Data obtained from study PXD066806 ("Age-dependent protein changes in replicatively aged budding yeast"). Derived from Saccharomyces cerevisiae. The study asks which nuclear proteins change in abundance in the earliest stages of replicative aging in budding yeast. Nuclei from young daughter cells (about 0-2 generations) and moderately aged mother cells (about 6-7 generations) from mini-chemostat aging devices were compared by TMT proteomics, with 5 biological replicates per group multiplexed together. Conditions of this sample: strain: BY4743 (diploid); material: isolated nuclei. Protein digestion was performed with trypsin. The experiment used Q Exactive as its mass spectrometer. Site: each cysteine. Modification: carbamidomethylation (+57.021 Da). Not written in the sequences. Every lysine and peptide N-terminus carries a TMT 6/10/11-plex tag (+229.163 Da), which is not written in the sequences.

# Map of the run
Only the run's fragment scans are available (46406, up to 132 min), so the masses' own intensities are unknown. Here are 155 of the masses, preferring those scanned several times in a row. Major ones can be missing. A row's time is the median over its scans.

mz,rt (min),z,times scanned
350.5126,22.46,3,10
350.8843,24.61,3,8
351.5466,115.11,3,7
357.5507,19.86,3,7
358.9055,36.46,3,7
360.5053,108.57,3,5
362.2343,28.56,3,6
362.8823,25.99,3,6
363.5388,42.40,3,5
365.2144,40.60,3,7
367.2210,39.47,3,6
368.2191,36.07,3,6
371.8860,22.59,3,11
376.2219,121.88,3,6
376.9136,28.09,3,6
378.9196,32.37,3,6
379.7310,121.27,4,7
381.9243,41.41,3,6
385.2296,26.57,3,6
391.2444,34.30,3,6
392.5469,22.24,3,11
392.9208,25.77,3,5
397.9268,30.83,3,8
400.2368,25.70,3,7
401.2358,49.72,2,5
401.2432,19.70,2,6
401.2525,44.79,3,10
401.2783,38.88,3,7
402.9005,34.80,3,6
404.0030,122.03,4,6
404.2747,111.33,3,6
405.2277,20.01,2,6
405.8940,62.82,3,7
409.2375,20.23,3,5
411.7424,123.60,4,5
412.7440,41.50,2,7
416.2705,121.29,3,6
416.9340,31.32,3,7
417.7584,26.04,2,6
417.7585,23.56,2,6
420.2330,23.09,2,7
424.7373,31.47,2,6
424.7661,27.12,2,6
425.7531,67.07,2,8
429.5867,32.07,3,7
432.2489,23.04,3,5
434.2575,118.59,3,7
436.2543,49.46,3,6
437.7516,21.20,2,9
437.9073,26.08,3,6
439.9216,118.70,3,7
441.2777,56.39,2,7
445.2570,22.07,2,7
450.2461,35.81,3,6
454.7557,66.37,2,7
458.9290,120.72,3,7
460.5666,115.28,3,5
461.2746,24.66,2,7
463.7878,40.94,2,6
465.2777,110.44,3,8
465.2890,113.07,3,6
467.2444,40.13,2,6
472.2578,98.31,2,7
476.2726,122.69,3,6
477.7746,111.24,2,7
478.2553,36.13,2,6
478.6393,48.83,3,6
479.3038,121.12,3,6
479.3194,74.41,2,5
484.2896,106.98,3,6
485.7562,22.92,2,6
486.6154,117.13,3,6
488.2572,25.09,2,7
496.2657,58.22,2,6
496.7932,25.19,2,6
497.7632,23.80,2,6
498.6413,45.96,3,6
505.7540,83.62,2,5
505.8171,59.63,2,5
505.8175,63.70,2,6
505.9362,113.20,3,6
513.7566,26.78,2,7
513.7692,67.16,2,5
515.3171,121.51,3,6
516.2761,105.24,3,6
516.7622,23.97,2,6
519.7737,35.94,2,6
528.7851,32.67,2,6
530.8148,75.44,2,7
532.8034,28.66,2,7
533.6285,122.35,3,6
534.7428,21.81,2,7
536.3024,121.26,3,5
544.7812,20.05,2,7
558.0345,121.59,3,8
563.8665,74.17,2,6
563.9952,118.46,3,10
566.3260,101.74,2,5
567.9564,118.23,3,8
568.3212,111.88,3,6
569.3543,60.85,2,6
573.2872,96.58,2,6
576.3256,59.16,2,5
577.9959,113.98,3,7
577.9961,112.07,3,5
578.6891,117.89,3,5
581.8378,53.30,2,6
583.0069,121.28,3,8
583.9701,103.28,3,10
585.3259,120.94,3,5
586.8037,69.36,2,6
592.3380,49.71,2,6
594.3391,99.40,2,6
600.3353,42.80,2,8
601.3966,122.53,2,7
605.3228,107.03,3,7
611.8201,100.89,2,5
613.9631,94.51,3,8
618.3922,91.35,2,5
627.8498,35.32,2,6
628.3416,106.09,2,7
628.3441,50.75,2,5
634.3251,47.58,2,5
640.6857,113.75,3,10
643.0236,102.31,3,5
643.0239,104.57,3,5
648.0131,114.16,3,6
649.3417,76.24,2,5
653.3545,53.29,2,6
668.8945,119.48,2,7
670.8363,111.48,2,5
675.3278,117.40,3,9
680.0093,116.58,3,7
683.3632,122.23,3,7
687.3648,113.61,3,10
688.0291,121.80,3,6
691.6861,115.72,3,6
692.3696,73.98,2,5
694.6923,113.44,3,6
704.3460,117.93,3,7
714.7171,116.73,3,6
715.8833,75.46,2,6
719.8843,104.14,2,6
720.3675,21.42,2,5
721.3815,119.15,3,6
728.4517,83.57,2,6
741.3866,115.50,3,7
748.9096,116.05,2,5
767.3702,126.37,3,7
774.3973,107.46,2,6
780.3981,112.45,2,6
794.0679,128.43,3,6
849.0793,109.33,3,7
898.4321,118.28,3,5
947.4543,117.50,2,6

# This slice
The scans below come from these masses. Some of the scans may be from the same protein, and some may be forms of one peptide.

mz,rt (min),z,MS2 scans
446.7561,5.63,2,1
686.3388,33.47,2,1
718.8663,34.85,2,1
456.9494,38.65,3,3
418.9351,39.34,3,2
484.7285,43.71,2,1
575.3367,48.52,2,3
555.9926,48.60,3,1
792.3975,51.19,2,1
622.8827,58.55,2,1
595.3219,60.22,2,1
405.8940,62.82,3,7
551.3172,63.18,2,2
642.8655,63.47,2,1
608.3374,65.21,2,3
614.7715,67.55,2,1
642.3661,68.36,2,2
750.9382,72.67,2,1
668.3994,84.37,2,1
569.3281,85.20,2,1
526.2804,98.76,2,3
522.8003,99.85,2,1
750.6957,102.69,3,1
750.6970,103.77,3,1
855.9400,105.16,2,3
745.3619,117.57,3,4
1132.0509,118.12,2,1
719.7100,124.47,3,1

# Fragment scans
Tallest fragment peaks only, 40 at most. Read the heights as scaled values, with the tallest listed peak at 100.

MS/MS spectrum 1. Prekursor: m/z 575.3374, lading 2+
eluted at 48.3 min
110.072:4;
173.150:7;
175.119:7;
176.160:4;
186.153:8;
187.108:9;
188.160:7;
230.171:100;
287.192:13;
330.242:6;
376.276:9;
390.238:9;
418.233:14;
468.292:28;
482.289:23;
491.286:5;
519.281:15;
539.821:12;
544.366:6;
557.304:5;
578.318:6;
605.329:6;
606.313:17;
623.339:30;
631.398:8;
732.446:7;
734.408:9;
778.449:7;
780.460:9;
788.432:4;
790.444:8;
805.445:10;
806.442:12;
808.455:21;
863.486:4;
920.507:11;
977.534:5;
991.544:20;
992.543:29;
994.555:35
Ions assigned: 187.108 y2; 544.366 y3; 631.398 y4; 732.446 y5; 863.486 y6; 287.192 b1; 418.233 b2; 519.281 b3; 606.313 b4; 482.289 b5^2; 390.238 a2; 491.286 a3; 578.318 a4; 230.171 whole tag
Putative peptide: GMTSKPA
Confidence in the match: 0.98
Source protein: Small ribosomal subunit protein uS19 (RPS15, Q01855)

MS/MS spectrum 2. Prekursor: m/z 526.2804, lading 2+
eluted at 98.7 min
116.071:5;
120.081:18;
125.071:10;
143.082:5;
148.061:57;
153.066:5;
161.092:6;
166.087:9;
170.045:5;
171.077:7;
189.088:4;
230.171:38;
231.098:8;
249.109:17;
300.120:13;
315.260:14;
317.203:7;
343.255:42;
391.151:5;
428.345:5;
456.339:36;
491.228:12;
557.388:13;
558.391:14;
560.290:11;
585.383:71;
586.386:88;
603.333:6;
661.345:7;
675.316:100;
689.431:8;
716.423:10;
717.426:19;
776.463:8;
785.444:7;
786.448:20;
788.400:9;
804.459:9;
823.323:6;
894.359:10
Ions assigned: 148.061 y1; 249.109 y2; 343.255 b1; 456.339 b2; 585.383 b3; 716.423 b4; 231.098 y2-H2O; 785.444 b5-H2O; 315.260 a1; 428.345 a2; 557.388 a3; 230.171 whole tag
Putative peptide: LLEMSTE
Confidence in the match: 0.99
Source protein: Small ribosomal subunit protein uS19 (RPS15, Q01855)

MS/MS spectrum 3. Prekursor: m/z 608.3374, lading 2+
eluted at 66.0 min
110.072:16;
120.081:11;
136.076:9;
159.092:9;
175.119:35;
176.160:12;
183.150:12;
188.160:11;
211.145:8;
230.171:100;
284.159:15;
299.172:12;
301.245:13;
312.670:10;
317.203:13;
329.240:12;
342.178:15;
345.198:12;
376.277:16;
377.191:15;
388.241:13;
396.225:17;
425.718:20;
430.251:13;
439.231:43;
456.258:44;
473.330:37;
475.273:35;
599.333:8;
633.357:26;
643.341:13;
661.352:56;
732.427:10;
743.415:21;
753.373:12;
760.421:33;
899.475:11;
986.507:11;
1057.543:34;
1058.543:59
Ions assigned: 175.119 y1; 456.258 y4; 899.475 y8; 317.203 b1; 388.241 b2; 475.273 b3; 661.352 b4; 760.421 b5; 342.178 y3-NH3; 439.231 y4-NH3; 643.341 b4-H2O; 633.357 a4; 732.427 a5; 599.333 precursor-H2O^2; 159.092 imm(W); 230.171 whole tag
Putative peptide: SASWVPPSR
Confidence in the match: 0.99
Source protein: High-affinity hexose transporter HXT6 (HXT6, P39003) (or a close relative)

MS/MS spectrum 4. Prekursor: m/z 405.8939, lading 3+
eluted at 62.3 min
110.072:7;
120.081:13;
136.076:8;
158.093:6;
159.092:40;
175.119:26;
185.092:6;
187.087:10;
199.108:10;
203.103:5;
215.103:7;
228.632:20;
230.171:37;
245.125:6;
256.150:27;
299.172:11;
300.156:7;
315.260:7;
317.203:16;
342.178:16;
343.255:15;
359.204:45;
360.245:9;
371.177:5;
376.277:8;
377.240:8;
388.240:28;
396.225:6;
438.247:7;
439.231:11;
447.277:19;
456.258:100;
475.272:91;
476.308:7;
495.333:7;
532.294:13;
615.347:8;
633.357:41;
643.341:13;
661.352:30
The same neutral mass as scan 3, in a different charge state, but 4 min earlier. Shared peaks include scan 3's b1, b2, b3, b4, y1 and y4.
Ions assigned: 175.119 y1; 359.204 y3; 456.258 y4; 228.632 y4^2; 317.203 b1; 388.240 b2; 475.272 b3; 661.352 b4; 158.093 y1-NH3; 245.125 y2-NH3; 342.178 y3-NH3; 438.247 y4-H2O; 439.231 y4-NH3; 643.341 b4-H2O; 360.245 a2; 447.277 a3; 633.357 a4; 185.092 internal PS; 159.092 imm(W); 230.171 whole tag
Putative peptide: SASWVPPSR
Confidence in the match: 0.99
Source protein: High-affinity hexose transporter HXT6 (HXT6, P39003) (or a close relative)

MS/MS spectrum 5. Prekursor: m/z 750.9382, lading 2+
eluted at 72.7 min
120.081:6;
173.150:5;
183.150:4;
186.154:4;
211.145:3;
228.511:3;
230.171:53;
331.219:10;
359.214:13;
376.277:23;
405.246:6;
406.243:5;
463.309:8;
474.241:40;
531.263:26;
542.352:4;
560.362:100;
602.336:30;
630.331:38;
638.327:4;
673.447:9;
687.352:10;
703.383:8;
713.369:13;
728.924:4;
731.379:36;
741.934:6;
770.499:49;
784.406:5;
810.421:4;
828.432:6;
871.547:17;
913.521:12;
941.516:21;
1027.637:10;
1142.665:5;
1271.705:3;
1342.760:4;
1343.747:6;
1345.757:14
Ions assigned: 376.277 y1; 463.309 y2; 560.362 y3; 673.447 y4; 770.499 y5; 871.547 y6; 1027.637 y8; 1142.665 y9; 359.214 b1; 474.241 b2; 531.263 b3; 630.331 b4; 731.379 b5; 828.432 b6; 941.516 b7; 542.352 y3-H2O; 713.369 b5-H2O; 810.421 b6-H2O; 331.219 a1; 602.336 a4; 703.383 a5; 913.521 a7; 741.934 precursor-H2O^2; 183.150 internal PL-CO; 211.145 internal PL; 230.171 whole tag
Putative peptide: EDGVTPLPSK
Confidence in the match: 0.99
Source protein: Lysophospholipid acyltransferase (ALE1, Q08548)

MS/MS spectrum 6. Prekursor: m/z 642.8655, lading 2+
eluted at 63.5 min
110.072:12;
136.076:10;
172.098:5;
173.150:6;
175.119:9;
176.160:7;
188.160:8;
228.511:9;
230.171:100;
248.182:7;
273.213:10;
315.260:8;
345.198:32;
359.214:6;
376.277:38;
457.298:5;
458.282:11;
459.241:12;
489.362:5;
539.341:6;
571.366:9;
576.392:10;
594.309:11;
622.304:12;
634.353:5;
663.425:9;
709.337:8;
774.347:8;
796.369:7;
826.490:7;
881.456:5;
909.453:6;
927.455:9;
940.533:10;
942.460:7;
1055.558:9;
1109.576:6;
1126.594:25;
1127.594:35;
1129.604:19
Ions assigned: 376.277 y1; 489.362 y2; 576.392 y3; 663.425 y4; 826.490 y5; 940.533 y6; 345.198 b1; 459.241 b2; 622.304 b3; 709.337 b4; 796.369 b5; 909.453 b6; 594.309 a3; 881.456 a6; 634.353 precursor-NH3^2; 136.076 imm(Y); 230.171 whole tag
Putative peptide: DNYSSLK
Confidence in the match: 0.99
Source protein: Clathrin coat assembly protein AP180B (YAP1802, P53309)

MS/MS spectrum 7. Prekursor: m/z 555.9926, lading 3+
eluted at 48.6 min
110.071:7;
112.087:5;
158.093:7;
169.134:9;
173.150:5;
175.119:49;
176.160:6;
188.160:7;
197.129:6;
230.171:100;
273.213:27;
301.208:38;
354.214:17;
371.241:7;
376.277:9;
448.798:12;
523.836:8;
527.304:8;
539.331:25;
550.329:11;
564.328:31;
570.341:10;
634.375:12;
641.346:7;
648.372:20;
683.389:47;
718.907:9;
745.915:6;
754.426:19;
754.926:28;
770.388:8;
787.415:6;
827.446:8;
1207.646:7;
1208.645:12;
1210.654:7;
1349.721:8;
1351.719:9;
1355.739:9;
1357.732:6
Ions assigned: 175.119 y1; 371.241 y3; 539.331 y5; 448.798 y6^2; 570.341 y8^2; 683.389 y10^2; 301.208 b1; 527.304 b3; 641.346 b4; 770.388 b5; 564.328 b6^2; 648.372 b8^2; 158.093 y1-NH3; 354.214 y3-NH3; 273.213 a1; 169.134 internal PV-CO; 197.129 internal PV; 827.446 internal PENEK; 112.087 imm(R-NH3); 230.171 whole tag
Putative peptide: APENEKPAPVR
Confidence in the match: 0.99
Source protein: Small ribosomal subunit protein uS19 (RPS15, Q01855)

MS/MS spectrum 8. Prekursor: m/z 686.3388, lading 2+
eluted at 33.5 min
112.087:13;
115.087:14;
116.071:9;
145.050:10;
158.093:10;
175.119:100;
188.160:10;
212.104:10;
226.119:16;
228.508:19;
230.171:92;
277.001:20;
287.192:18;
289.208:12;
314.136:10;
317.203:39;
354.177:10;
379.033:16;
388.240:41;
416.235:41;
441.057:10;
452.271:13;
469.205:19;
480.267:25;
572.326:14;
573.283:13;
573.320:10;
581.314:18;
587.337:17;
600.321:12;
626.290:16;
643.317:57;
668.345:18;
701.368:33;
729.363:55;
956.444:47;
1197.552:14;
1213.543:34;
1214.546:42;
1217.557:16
Ions assigned: 175.119 y1; 643.317 y5; 956.444 y8; 287.192 b1; 416.235 b2; 600.321 b4; 729.363 b5; 1197.552 b9; 158.093 y1-NH3; 626.290 y5-NH3; 388.240 a2; 572.326 a4; 701.368 a5; 226.119 internal PQ; 314.136 internal EPS; 354.177 internal PQQ; 469.205 internal PQQD; 112.087 imm(R-NH3); 230.171 whole tag
Putative peptide: GEPSEPQQDR
Confidence in the match: 0.99
Source protein: Clathrin coat assembly protein AP180B (YAP1802, P53309)

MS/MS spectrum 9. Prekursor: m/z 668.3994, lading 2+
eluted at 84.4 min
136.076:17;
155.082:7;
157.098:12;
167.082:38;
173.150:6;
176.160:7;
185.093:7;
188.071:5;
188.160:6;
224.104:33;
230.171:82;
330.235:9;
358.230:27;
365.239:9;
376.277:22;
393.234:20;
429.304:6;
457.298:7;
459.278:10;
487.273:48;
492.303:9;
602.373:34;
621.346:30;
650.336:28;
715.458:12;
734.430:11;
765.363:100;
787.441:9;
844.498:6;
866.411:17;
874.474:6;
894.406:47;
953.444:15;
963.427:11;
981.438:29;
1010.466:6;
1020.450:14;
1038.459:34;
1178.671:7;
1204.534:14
Ions assigned: 376.277 y1; 602.373 y3; 715.458 y4; 358.230 y4^2; 844.498 y5; 393.234 b1; 492.303 b2; 621.346 b3; 734.430 b4; 365.239 a1; 136.076 imm(Y); 230.171 whole tag
Putative peptide: YVELPEK
Confidence in the match: 0.95
Source protein: Pyrroline-5-carboxylate reductase (PRO3, P32263)

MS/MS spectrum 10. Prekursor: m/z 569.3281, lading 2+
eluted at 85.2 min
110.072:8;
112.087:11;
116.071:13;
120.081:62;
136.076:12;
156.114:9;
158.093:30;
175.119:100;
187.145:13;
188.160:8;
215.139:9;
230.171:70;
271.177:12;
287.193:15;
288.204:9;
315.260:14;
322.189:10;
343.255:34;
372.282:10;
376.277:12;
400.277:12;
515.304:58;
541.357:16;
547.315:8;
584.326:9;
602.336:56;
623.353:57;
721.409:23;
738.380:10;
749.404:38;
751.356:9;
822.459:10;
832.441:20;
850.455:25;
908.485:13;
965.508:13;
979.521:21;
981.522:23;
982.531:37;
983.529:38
Ions assigned: 175.119 y1; 288.204 y2; 623.353 y5; 738.380 y6; 287.193 b1; 400.277 b2; 515.304 b3; 602.336 b4; 749.404 b5; 850.455 b6; 158.093 y1-NH3; 271.177 y2-NH3; 584.326 b4-H2O; 832.441 b6-H2O; 372.282 a2; 721.409 a5; 822.459 a6; 187.145 internal TL-CO; 215.139 internal TL; 112.087 imm(R-NH3); 120.081 imm(F); 230.171 whole tag
Putative peptide: GIDSFTLR
Confidence in the match: 0.99
Source protein: Lysophospholipid acyltransferase (ALE1, Q08548)

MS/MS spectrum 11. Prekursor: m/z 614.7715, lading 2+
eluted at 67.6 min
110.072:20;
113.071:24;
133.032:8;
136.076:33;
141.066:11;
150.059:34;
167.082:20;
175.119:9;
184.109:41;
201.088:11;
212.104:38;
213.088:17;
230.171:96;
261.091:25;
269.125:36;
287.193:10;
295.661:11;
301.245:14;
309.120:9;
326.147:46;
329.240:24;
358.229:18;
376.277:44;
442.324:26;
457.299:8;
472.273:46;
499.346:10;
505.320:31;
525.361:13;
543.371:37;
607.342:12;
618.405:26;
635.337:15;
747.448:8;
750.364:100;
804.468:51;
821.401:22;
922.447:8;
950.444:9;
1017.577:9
Ions assigned: 150.059 y1; 287.193 b1; 358.229 b2; 472.273 b3; 635.337 b4; 750.364 b5; 821.401 b6; 950.444 b7; 261.091 y2-H2O; 607.342 a4; 922.447 a7; 136.076 imm(Y); 230.171 whole tag
Putative peptide: GANYDAEEM
Confidence in the match: 0.99
Source protein: High-affinity hexose transporter HXT6 (HXT6, P39003) (or a close relative)

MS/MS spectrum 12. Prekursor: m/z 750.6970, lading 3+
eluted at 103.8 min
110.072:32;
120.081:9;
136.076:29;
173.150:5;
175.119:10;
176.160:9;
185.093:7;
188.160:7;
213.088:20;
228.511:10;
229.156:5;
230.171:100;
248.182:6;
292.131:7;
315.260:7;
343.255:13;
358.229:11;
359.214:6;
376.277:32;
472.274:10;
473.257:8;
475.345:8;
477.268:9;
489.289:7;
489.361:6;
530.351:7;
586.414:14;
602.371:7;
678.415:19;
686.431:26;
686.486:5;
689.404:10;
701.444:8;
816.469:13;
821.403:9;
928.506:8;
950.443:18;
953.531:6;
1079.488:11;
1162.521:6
Relative to scan 11, this peptide measures about 1021.54 Da heavier. Recurring here: that scan's b2, b3, b6 and b7.
Ions assigned: 229.156 y2; 586.414 y3; 701.444 y4; 816.469 y5; 953.531 y6; 477.268 y6^2; 358.229 b2; 472.274 b3; 821.403 b6; 950.443 b7; 1079.488 b8; 1162.521 b9-CH4SO; 110.072 imm(H); 136.076 imm(Y); 230.171 whole tag
Putative peptide: GANYDAEEM(ox)AHDDKPL
Confidence in the match: 0.99
Source protein: High-affinity hexose transporter HXT6 (HXT6, P39003)

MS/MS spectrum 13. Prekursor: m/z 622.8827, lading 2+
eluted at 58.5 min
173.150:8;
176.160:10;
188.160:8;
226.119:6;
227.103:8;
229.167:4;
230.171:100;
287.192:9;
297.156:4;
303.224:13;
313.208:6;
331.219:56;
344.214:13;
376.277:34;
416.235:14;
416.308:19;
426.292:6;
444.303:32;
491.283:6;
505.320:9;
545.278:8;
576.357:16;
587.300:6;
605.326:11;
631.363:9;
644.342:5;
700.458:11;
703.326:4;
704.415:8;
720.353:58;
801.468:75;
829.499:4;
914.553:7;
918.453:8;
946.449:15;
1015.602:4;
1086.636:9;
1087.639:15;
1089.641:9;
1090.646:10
Ions assigned: 376.277 y1; 505.320 y2; 576.357 y3; 704.415 y4; 801.468 y5; 914.553 y6; 331.219 b1; 444.303 b2; 426.292 b2-H2O; 303.224 a1; 416.308 a2; 226.119 internal PQ; 297.156 internal PQA; 230.171 whole tag
Putative peptide: TIPQAEK
Confidence in the match: 0.99
Source protein: Adenylate kinase (ADK1, P07170)

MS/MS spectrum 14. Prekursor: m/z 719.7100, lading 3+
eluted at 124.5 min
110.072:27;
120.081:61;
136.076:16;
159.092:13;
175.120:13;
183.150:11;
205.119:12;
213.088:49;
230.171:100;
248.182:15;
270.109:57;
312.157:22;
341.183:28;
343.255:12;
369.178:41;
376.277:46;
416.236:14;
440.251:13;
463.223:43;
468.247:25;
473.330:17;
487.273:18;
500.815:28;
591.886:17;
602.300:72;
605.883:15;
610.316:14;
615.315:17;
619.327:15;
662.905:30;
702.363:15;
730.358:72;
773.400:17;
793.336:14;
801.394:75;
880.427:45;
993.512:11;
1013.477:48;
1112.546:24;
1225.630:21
Ions assigned: 205.119 y2; 416.236 b2; 487.273 b3; 602.300 b4; 730.358 b5; 801.394 b6; 1013.477 b8; 1112.546 b9; 1225.630 b10; 702.363 a5; 773.400 a6; 270.109 internal PGD; 312.157 internal PDV; 369.178 internal PGDV; 468.247 internal PGDVV; 615.315 internal PGDVVF; 120.081 imm(F); 230.171 whole tag
Putative peptide: GEADQAPDVIPGDVVFIVS
Confidence in the match: 0.99
Source protein: Mitochondrial protein import protein MAS5 (YDJ1, P25491)

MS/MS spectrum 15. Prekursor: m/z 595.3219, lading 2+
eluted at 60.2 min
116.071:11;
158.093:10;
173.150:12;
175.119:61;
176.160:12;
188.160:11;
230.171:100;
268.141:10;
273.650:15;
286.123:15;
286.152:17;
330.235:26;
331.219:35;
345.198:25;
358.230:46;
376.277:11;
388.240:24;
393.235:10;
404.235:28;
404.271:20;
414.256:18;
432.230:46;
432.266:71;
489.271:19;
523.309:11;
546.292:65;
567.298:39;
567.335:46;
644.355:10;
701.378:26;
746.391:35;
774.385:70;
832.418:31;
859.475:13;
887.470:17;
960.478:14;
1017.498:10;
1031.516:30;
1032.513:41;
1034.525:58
Ions assigned: 175.119 y1; 644.355 y5; 701.378 y6; 832.418 y7; 358.230 b1; 489.271 b2; 546.292 b3; 774.385 b5; 887.470 b6; 158.093 y1-NH3; 286.152 y2-NH3; 330.235 a1; 746.391 a5; 859.475 a6; 286.123 internal MGP; 230.171 whole tag
Putative peptide: QMGPMIQR
Confidence in the match: 0.99
Source protein: Mitochondrial protein import protein MAS5 (YDJ1, P25491)

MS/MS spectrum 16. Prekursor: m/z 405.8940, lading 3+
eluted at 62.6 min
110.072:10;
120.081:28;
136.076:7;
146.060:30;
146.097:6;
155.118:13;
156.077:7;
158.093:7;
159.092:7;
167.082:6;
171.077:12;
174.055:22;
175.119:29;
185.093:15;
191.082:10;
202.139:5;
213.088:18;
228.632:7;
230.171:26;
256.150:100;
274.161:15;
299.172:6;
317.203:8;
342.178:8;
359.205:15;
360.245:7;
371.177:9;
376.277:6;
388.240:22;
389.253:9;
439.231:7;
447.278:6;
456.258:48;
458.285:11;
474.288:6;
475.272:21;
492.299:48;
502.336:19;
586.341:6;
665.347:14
Same neutral mass as scan 3, at another charge, but 3 min earlier. Recurring here: scan 3's b1, b2, b3, y1 and y4.
Ions assigned: 175.119 y1; 359.205 y3; 456.258 y4; 228.632 y4^2; 317.203 b1; 388.240 b2; 475.272 b3; 158.093 y1-NH3; 342.178 y3-NH3; 439.231 y4-NH3; 360.245 a2; 447.278 a3; 159.092 imm(W); 230.171 whole tag
Putative peptide: SASWVPPSR
Confidence in the match: 0.99
Source protein: High-affinity hexose transporter HXT6 (HXT6, P39003) (or a close relative)

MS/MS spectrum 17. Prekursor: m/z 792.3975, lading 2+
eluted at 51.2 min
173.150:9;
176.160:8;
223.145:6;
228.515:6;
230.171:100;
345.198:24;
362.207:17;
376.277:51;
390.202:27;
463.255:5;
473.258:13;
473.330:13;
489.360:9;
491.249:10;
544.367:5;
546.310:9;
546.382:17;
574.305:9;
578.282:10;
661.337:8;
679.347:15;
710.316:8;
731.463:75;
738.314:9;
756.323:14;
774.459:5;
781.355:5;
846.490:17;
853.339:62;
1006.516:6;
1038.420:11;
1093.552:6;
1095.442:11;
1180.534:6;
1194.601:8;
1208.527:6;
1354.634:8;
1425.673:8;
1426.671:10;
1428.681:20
Ions assigned: 376.277 y1; 489.360 y2; 546.382 y3; 731.463 y5; 846.490 y6; 1006.516 y7; 1093.552 y8; 1194.601 y9; 390.202 b1; 491.249 b2; 578.282 b3; 738.314 b4; 853.339 b5; 1038.420 b7; 1095.442 b8; 1208.527 b9; 362.207 a1; 463.255 a2; 710.316 a4; 1180.534 a9; 230.171 whole tag
Putative peptide: CTSCN(deam)GQGIK
Confidence in the match: 0.99
Source protein: Mitochondrial protein import protein MAS5 (YDJ1, P25491)

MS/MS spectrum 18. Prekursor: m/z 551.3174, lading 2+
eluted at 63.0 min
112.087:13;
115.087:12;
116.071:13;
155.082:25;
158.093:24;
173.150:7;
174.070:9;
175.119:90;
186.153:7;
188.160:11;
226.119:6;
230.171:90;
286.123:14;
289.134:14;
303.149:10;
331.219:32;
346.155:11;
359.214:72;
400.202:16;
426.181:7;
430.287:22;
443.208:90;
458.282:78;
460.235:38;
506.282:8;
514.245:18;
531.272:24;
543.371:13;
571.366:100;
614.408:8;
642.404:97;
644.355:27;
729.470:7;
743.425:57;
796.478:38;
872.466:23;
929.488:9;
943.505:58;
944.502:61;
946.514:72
Ions assigned: 175.119 y1; 460.235 y4; 531.272 y5; 644.355 y6; 743.425 y7; 359.214 b1; 458.282 b2; 571.366 b3; 642.404 b4; 796.478 b6; 158.093 y1-NH3; 289.134 y2-NH3; 346.155 y3-NH3; 443.208 y4-NH3; 514.245 y5-NH3; 331.219 a1; 430.287 a2; 543.371 a3; 614.408 a4; 155.082 internal PG; 226.119 internal APG; 286.123 internal PGM; 112.087 imm(R-NH3); 230.171 whole tag
Putative peptide: EVIAPGMR
Confidence in the match: 0.99
Source protein: Mitochondrial protein import protein MAS5 (YDJ1, P25491)

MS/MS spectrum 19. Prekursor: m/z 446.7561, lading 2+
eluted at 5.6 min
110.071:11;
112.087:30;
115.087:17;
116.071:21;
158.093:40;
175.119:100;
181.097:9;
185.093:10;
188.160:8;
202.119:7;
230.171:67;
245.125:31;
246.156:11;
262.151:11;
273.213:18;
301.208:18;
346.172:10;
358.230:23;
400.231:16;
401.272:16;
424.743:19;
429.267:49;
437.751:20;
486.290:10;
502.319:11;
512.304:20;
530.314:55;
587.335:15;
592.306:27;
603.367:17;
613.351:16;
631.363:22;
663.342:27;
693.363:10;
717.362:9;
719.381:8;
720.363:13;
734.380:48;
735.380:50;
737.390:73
Ions assigned: 175.119 y1; 262.151 y2; 592.306 y6; 301.208 b1; 358.230 b2; 429.267 b3; 530.314 b4; 631.363 b5; 158.093 y1-NH3; 245.125 y2-NH3; 346.172 y3-NH3; 512.304 b4-H2O; 613.351 b5-H2O; 273.213 a1; 401.272 a3; 502.319 a4; 603.367 a5; 437.751 precursor-H2O^2; 112.087 imm(R-NH3); 230.171 whole tag
Putative peptide: AGATTSR
Confidence in the match: 0.99
Source protein: Small ribosomal subunit protein uS19 (RPS15, Q01855)

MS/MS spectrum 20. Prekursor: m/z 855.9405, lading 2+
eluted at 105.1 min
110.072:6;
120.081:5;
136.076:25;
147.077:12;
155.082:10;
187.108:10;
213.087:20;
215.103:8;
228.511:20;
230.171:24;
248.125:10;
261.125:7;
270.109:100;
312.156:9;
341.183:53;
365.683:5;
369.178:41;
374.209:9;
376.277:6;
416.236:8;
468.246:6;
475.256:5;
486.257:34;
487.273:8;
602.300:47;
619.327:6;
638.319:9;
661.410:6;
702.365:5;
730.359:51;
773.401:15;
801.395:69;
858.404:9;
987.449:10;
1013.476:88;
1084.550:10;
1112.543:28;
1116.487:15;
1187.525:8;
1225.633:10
Against scan 14, the neutral mass is about 446.24 Da lighter. The peaks in common include scan 14's b2, b3, b4, b5, b6, b8, b9 and b10.
Ions assigned: 486.257 y5; 416.236 b2; 487.273 b3; 602.300 b4; 730.359 b5; 801.395 b6; 1013.476 b8; 1112.543 b9; 1225.633 b10; 468.246 y5-H2O; 702.365 a5; 773.401 a6; 1084.550 a9; 155.082 internal PG; 187.108 internal DV-CO; 213.087 internal PD; 215.103 internal DV; 270.109 internal PGD; 312.156 internal PDV; 369.178 internal PGDV; 230.171 whole tag
Putative peptide: GEADQAPDVIPGDVV
Confidence in the match: 0.99
Source protein: Mitochondrial protein import protein MAS5 (YDJ1, P25491)

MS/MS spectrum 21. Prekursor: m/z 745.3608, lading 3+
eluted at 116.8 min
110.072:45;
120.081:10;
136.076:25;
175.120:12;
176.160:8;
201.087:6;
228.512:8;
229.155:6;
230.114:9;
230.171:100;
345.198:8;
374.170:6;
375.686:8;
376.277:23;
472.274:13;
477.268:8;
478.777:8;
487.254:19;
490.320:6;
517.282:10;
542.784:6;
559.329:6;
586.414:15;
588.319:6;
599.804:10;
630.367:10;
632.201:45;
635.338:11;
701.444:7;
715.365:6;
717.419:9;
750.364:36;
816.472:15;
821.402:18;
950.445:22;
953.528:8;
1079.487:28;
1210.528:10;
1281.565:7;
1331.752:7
Against scan 12, this peptide measures about 16.01 Da lighter. The peaks in common include that scan's b7, b8, y2, y3, y4, y5, y6 and y6^2.
Ions assigned: 229.155 y2; 586.414 y3; 701.444 y4; 816.472 y5; 953.528 y6; 477.268 y6^2; 472.274 b3; 635.338 b4; 750.364 b5; 821.402 b6; 950.445 b7; 1079.487 b8; 1210.528 b9; 1281.565 b10; 201.087 internal AE; 588.319 internal DDK; 110.072 imm(H); 136.076 imm(Y); 230.171 whole tag
Putative peptide: GANYDAEEMAHDDKPL
Confidence in the match: 0.99
Source protein: High-affinity hexose transporter HXT6 (HXT6, P39003)

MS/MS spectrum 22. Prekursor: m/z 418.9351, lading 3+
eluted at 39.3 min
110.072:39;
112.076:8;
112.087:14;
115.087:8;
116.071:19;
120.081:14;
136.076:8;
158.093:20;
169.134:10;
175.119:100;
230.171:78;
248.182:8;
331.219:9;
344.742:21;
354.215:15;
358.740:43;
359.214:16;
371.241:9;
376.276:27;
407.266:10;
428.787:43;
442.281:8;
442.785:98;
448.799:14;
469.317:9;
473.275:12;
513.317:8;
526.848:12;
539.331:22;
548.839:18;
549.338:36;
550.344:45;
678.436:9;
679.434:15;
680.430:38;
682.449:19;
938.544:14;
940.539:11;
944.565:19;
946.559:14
Against scan 7, the neutral mass is about 411.17 Da lighter. Recurring here: scan 7's y1, y3, y5 and y6^2. Shifted by that mass, divided by the ion's charge: scan 7's b5 to 359.214 (b1 here), b6^2 to 358.740 (b2^2 here), b8^2 to 442.785 (b4^2 here).
Ions assigned: 175.119 y1; 371.241 y3; 442.281 y4; 539.331 y5; 448.799 y6^2; 359.214 b1; 358.740 b2^2; 407.266 b3^2; 442.785 b4^2; 158.093 y1-NH3; 354.215 y3-NH3; 331.219 a1; 112.087 imm(R-NH3); 230.171 whole tag
Putative peptide: EKPAPVR
Confidence in the match: 0.99
Source protein: Small ribosomal subunit protein uS19 (RPS15, Q01855)

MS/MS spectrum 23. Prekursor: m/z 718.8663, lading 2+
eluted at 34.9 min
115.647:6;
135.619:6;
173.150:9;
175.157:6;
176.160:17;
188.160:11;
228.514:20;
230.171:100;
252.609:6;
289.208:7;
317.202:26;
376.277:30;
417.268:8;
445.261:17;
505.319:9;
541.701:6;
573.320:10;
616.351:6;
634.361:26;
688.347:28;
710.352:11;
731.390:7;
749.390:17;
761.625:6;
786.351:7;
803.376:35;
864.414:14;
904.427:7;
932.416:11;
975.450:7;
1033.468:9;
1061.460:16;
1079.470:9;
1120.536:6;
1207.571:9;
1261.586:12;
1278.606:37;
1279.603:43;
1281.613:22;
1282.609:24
Ions assigned: 376.277 y1; 505.319 y2; 634.361 y3; 749.390 y4; 864.414 y5; 1120.536 y7; 317.202 b1; 445.261 b2; 573.320 b3; 688.347 b4; 803.376 b5; 932.416 b6; 1061.460 b7; 616.351 y3-H2O; 975.450 y6-NH3; 786.351 b5-NH3; 289.208 a1; 417.268 a2; 904.427 a6; 1033.468 a7; 710.352 precursor-NH3^2; 230.171 whole tag
Putative peptide: SQQDDEEK
Confidence in the match: 0.99
Source protein: Protein EAP1 (EAP1, P36041)

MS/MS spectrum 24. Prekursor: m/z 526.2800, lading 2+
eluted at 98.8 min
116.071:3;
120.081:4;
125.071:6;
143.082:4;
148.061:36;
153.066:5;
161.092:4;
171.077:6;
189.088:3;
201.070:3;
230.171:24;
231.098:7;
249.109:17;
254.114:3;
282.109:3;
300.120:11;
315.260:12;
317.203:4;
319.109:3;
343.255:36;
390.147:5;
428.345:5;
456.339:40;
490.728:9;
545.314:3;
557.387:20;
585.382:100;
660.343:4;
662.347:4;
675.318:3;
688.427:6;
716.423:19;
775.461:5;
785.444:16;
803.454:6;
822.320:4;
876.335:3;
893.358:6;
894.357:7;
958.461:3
The same precursor as scan 2 and at about the same time. Shared peaks include that scan's b1, b2, b3, b4, y1 and y2.
Ions assigned: 148.061 y1; 249.109 y2; 343.255 b1; 456.339 b2; 585.382 b3; 716.423 b4; 803.454 b5; 231.098 y2-H2O; 785.444 b5-H2O; 315.260 a1; 428.345 a2; 557.387 a3; 688.427 a4; 775.461 a5; 161.092 internal ST-CO; 171.077 internal ST-H2O; 189.088 internal ST; 230.171 whole tag
Putative peptide: LLEMSTE
Confidence in the match: 0.99
Source protein: Small ribosomal subunit protein uS19 (RPS15, Q01855)

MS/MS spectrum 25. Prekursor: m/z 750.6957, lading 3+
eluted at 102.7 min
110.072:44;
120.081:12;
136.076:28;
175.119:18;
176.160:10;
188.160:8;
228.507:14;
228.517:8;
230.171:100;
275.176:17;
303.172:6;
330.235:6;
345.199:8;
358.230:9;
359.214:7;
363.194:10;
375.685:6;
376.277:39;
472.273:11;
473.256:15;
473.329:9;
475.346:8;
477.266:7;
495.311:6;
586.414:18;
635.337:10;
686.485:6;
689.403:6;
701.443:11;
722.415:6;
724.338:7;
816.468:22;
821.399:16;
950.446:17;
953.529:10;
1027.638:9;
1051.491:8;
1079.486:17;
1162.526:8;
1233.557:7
Same precursor as scan 12. Recurring here: that scan's b6, b7, b8, y3, y4, y5, y6 and y6^2.
Ions assigned: 586.414 y3; 701.443 y4; 816.468 y5; 953.529 y6; 477.266 y6^2; 358.230 b2; 472.273 b3; 635.337 b4; 821.399 b6; 950.446 b7; 1079.486 b8; 1162.526 b9-CH4SO; 1233.557 b10-CH4SO; 1051.491 b15-NH3^2; 330.235 a2; 110.072 imm(H); 136.076 imm(Y); 230.171 whole tag
Putative peptide: GANYDAEEM(ox)AHDDKPL
Confidence in the match: 0.99
Source protein: High-affinity hexose transporter HXT6 (HXT6, P39003)

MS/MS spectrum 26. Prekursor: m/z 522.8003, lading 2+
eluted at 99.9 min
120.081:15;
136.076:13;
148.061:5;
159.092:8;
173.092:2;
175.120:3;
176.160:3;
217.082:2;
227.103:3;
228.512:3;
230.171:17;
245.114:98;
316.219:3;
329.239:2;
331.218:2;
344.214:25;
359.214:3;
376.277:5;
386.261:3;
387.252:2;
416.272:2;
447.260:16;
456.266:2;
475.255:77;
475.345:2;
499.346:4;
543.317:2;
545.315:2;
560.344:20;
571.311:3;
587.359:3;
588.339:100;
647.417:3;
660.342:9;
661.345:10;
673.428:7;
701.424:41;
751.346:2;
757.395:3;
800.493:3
Ions assigned: 148.061 y1; 245.114 y2; 344.214 b1; 475.255 b2; 588.339 b3; 701.424 b4; 800.493 b5; 227.103 y2-H2O; 571.311 b3-NH3; 316.219 a1; 447.260 a2; 560.344 a3; 673.428 a4; 230.171 whole tag
Putative peptide: NMIIVPE
Confidence in the match: 0.98
Source protein: Small ribosomal subunit protein uS19 (RPS15, Q01855)

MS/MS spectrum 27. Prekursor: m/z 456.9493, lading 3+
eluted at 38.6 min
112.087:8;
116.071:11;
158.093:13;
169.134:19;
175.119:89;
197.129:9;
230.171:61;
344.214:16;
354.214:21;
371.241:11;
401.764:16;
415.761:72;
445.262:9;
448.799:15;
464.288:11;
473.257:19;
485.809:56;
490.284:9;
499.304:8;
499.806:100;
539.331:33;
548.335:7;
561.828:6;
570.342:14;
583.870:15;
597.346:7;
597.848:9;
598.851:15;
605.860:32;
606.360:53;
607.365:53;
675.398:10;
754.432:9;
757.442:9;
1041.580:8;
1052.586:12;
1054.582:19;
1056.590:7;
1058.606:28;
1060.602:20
Compared with scan 22, this peptide measures about 114.04 Da heavier. Recurring here: scan 22's y1, y3, y5 and y6^2. Moved by the same mass, divided by the ion's charge: scan 22's b1 to 473.257 (b2 here), b2^2 to 415.761 (b3^2 here), b3^2 to 464.288 (b4^2 here), b4^2 to 499.806 (b5^2 here).
Ions assigned: 175.119 y1; 371.241 y3; 539.331 y5; 448.799 y6^2; 344.214 b1; 473.257 b2; 415.761 b3^2; 464.288 b4^2; 499.806 b5^2; 548.335 b6^2; 158.093 y1-NH3; 354.214 y3-NH3; 445.262 a2; 169.134 internal PV-CO; 197.129 internal PV; 112.087 imm(R-NH3); 230.171 whole tag
Putative peptide: NEKPAPVR
Confidence in the match: 0.99
Source protein: Small ribosomal subunit protein uS19 (RPS15, Q01855)

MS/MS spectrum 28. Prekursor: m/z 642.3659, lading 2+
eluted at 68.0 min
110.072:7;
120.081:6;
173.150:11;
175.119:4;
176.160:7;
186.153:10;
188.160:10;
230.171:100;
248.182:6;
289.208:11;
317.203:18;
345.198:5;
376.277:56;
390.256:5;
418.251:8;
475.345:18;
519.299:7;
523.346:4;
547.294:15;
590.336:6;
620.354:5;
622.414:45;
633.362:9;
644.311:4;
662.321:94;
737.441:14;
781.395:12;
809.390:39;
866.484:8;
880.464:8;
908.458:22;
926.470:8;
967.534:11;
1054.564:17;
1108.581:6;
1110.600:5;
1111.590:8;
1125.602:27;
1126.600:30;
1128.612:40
Ions assigned: 376.277 y1; 475.345 y2; 622.414 y3; 737.441 y4; 866.484 y5; 967.534 y6; 317.203 b1; 418.251 b2; 547.294 b3; 662.321 b4; 809.390 b5; 908.458 b6; 644.311 b4-H2O; 289.208 a1; 390.256 a2; 519.299 a3; 781.395 a5; 880.464 a6; 633.362 precursor-H2O^2; 120.081 imm(F); 230.171 whole tag
Putative peptide: STEDFVK
Confidence in the match: 0.99
Source protein: Small ribosomal subunit protein uS19 (RPS15, Q01855)

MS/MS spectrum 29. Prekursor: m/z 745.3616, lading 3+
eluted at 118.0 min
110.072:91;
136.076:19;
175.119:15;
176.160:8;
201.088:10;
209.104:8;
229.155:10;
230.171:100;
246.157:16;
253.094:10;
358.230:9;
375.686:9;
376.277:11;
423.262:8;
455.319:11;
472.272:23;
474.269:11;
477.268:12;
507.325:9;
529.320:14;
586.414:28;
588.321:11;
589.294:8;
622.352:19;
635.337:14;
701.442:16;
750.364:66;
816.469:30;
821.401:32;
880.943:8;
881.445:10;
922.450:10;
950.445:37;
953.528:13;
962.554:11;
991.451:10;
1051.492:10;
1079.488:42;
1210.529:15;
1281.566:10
The same precursor as scan 21. Recurring here: scan 21's b9, b10, y2, y3, y4, y5, y6 and y6^2.
Ions assigned: 229.155 y2; 586.414 y3; 701.442 y4; 816.469 y5; 953.528 y6; 477.268 y6^2; 358.230 b2; 472.272 b3; 635.337 b4; 750.364 b5; 821.401 b6; 950.445 b7; 1079.488 b8; 1210.529 b9; 1281.566 b10; 922.450 a7; 1051.492 a8; 201.088 internal AE; 209.104 internal AH; 253.094 internal HD; 455.319 internal KP; 588.321 internal DDK; 110.072 imm(H); 136.076 imm(Y); 230.171 whole tag
Putative peptide: GANYDAEEMAHDDKPL
Confidence in the match: 0.99
Source protein: High-affinity hexose transporter HXT6 (HXT6, P39003)

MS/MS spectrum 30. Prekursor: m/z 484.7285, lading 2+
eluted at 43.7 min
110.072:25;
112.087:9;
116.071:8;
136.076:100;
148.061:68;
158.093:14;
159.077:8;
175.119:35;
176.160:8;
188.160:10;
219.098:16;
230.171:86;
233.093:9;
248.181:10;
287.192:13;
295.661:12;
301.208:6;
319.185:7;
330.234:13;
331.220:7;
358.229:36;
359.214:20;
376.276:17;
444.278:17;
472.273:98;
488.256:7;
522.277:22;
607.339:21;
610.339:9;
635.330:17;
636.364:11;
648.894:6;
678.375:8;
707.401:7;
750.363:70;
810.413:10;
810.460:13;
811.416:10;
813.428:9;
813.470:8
Compared with scan 11, this peptide measures about 260.09 Da lighter. Shared peaks include that scan's b1, b2, b3, b4 and b5.
Ions assigned: 148.061 y1; 219.098 y2; 287.192 b1; 358.229 b2; 472.273 b3; 635.330 b4; 750.363 b5; 330.234 a2; 444.278 a3; 607.339 a4; 136.076 imm(Y); 230.171 whole tag
Putative peptide: GANYDAE
Confidence in the match: 0.98
Source protein: High-affinity hexose transporter HXT6 (HXT6, P39003) (or a close relative)

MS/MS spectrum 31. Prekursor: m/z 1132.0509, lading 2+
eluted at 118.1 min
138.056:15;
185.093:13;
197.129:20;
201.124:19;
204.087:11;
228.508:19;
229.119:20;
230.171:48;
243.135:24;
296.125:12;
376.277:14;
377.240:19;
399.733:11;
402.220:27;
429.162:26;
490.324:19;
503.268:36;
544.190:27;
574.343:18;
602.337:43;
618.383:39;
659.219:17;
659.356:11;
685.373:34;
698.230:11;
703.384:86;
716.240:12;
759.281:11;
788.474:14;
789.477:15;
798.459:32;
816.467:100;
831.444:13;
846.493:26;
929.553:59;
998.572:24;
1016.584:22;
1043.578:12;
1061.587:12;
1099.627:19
Ions assigned: 402.220 b2; 503.268 b3; 602.337 b4; 703.384 b5; 816.467 b6; 929.553 b7; 1016.584 b8; 243.135 y2-H2O; 685.373 b5-H2O; 798.459 b6-H2O; 998.572 b8-H2O; 1099.627 b9-H2O; 574.343 a4; 788.474 a6; 185.093 internal PS; 201.124 internal TV; 229.119 internal VE; 429.162 internal PSED; 544.190 internal PSEDD; 659.219 internal PSEDDD; 230.171 whole tag
Putative peptide: GDTVTLISTPSEDDDGAVEI
Confidence in the match: 0.90
Source protein: LSM complex subunit LSM3 (LSM3, P57743)

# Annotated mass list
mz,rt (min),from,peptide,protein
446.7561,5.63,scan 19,AGATTSR,RPS15
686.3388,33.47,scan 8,GEPSEPQQDR,YAP1802
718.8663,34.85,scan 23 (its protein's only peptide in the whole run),SQQDDEEK,EAP1 (rests on one peptide)
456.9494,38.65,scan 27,NEKPAPVR,RPS15
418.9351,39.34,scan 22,EKPAPVR,RPS15
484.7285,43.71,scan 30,GANYDAE,HXT6 (or a close relative)
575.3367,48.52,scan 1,GMTSKPA,RPS15
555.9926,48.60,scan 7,APENEKPAPVR,RPS15
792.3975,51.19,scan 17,CTSCN(deam)GQGIK,YDJ1
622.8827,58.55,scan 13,TIPQAEK,ADK1
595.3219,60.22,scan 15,QMGPMIQR,YDJ1
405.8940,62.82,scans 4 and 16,SASWVPPSR,HXT6 (or a close relative)
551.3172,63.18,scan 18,EVIAPGMR,YDJ1
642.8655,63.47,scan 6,DNYSSLK,YAP1802
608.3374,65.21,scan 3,SASWVPPSR,HXT6 (or a close relative)
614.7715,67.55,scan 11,GANYDAEEM,HXT6 (or a close relative)
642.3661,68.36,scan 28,STEDFVK,RPS15
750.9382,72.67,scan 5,EDGVTPLPSK,ALE1
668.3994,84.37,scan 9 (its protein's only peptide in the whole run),YVELPEK,PRO3 (rests on one peptide)
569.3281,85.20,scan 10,GIDSFTLR,ALE1
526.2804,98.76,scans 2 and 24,LLEMSTE,RPS15
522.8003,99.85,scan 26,NMIIVPE,RPS15
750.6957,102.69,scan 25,GANYDAEEM(ox)AHDDKPL,HXT6
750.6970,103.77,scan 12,GANYDAEEM(ox)AHDDKPL,HXT6
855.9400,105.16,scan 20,GEADQAPDVIPGDVV,YDJ1
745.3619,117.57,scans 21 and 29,GANYDAEEMAHDDKPL,HXT6
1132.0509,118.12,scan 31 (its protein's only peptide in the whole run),GDTVTLISTPSEDDDGAVEI,LSM3 (rests on one peptide)
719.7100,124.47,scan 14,GEADQAPDVIPGDVVFIVS,YDJ1

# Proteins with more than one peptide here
- Scans 1, 2, 7, 19, 22, 24, 26, 27 and 28: 8 peptides of Small ribosomal subunit protein uS19 (RPS15, Q01855). These scans cover residues 25-35, 48-54, 67-77, 82-88 and 131-137 of its 142 residues.
- Scans 3, 4, 11, 12, 16, 21, 25, 29 and 30: 4 peptides of High-affinity hexose transporter HXT6 (HXT6, P39003). These scans cover residues 537-545 and 547-562 of its 570 residues. 3 of the peptides could also come from a close relative.
- Scans 5 and 10: 2 peptides of Lysophospholipid acyltransferase (ALE1, Q08548). These scans cover residues 17-24 and 416-425 of its 619 residues.
- Scans 6 and 8: 2 peptides of Clathrin coat assembly protein AP180B (YAP1802, P53309). These scans cover residues 130-136 and 272-281 of its 568 residues.
- Scans 14, 15, 17, 18 and 20: 5 peptides of Mitochondrial protein import protein MAS5 (YDJ1, P25491). These scans cover residues 159-168, 173-180, 234-252 and 301-308 of its 409 residues.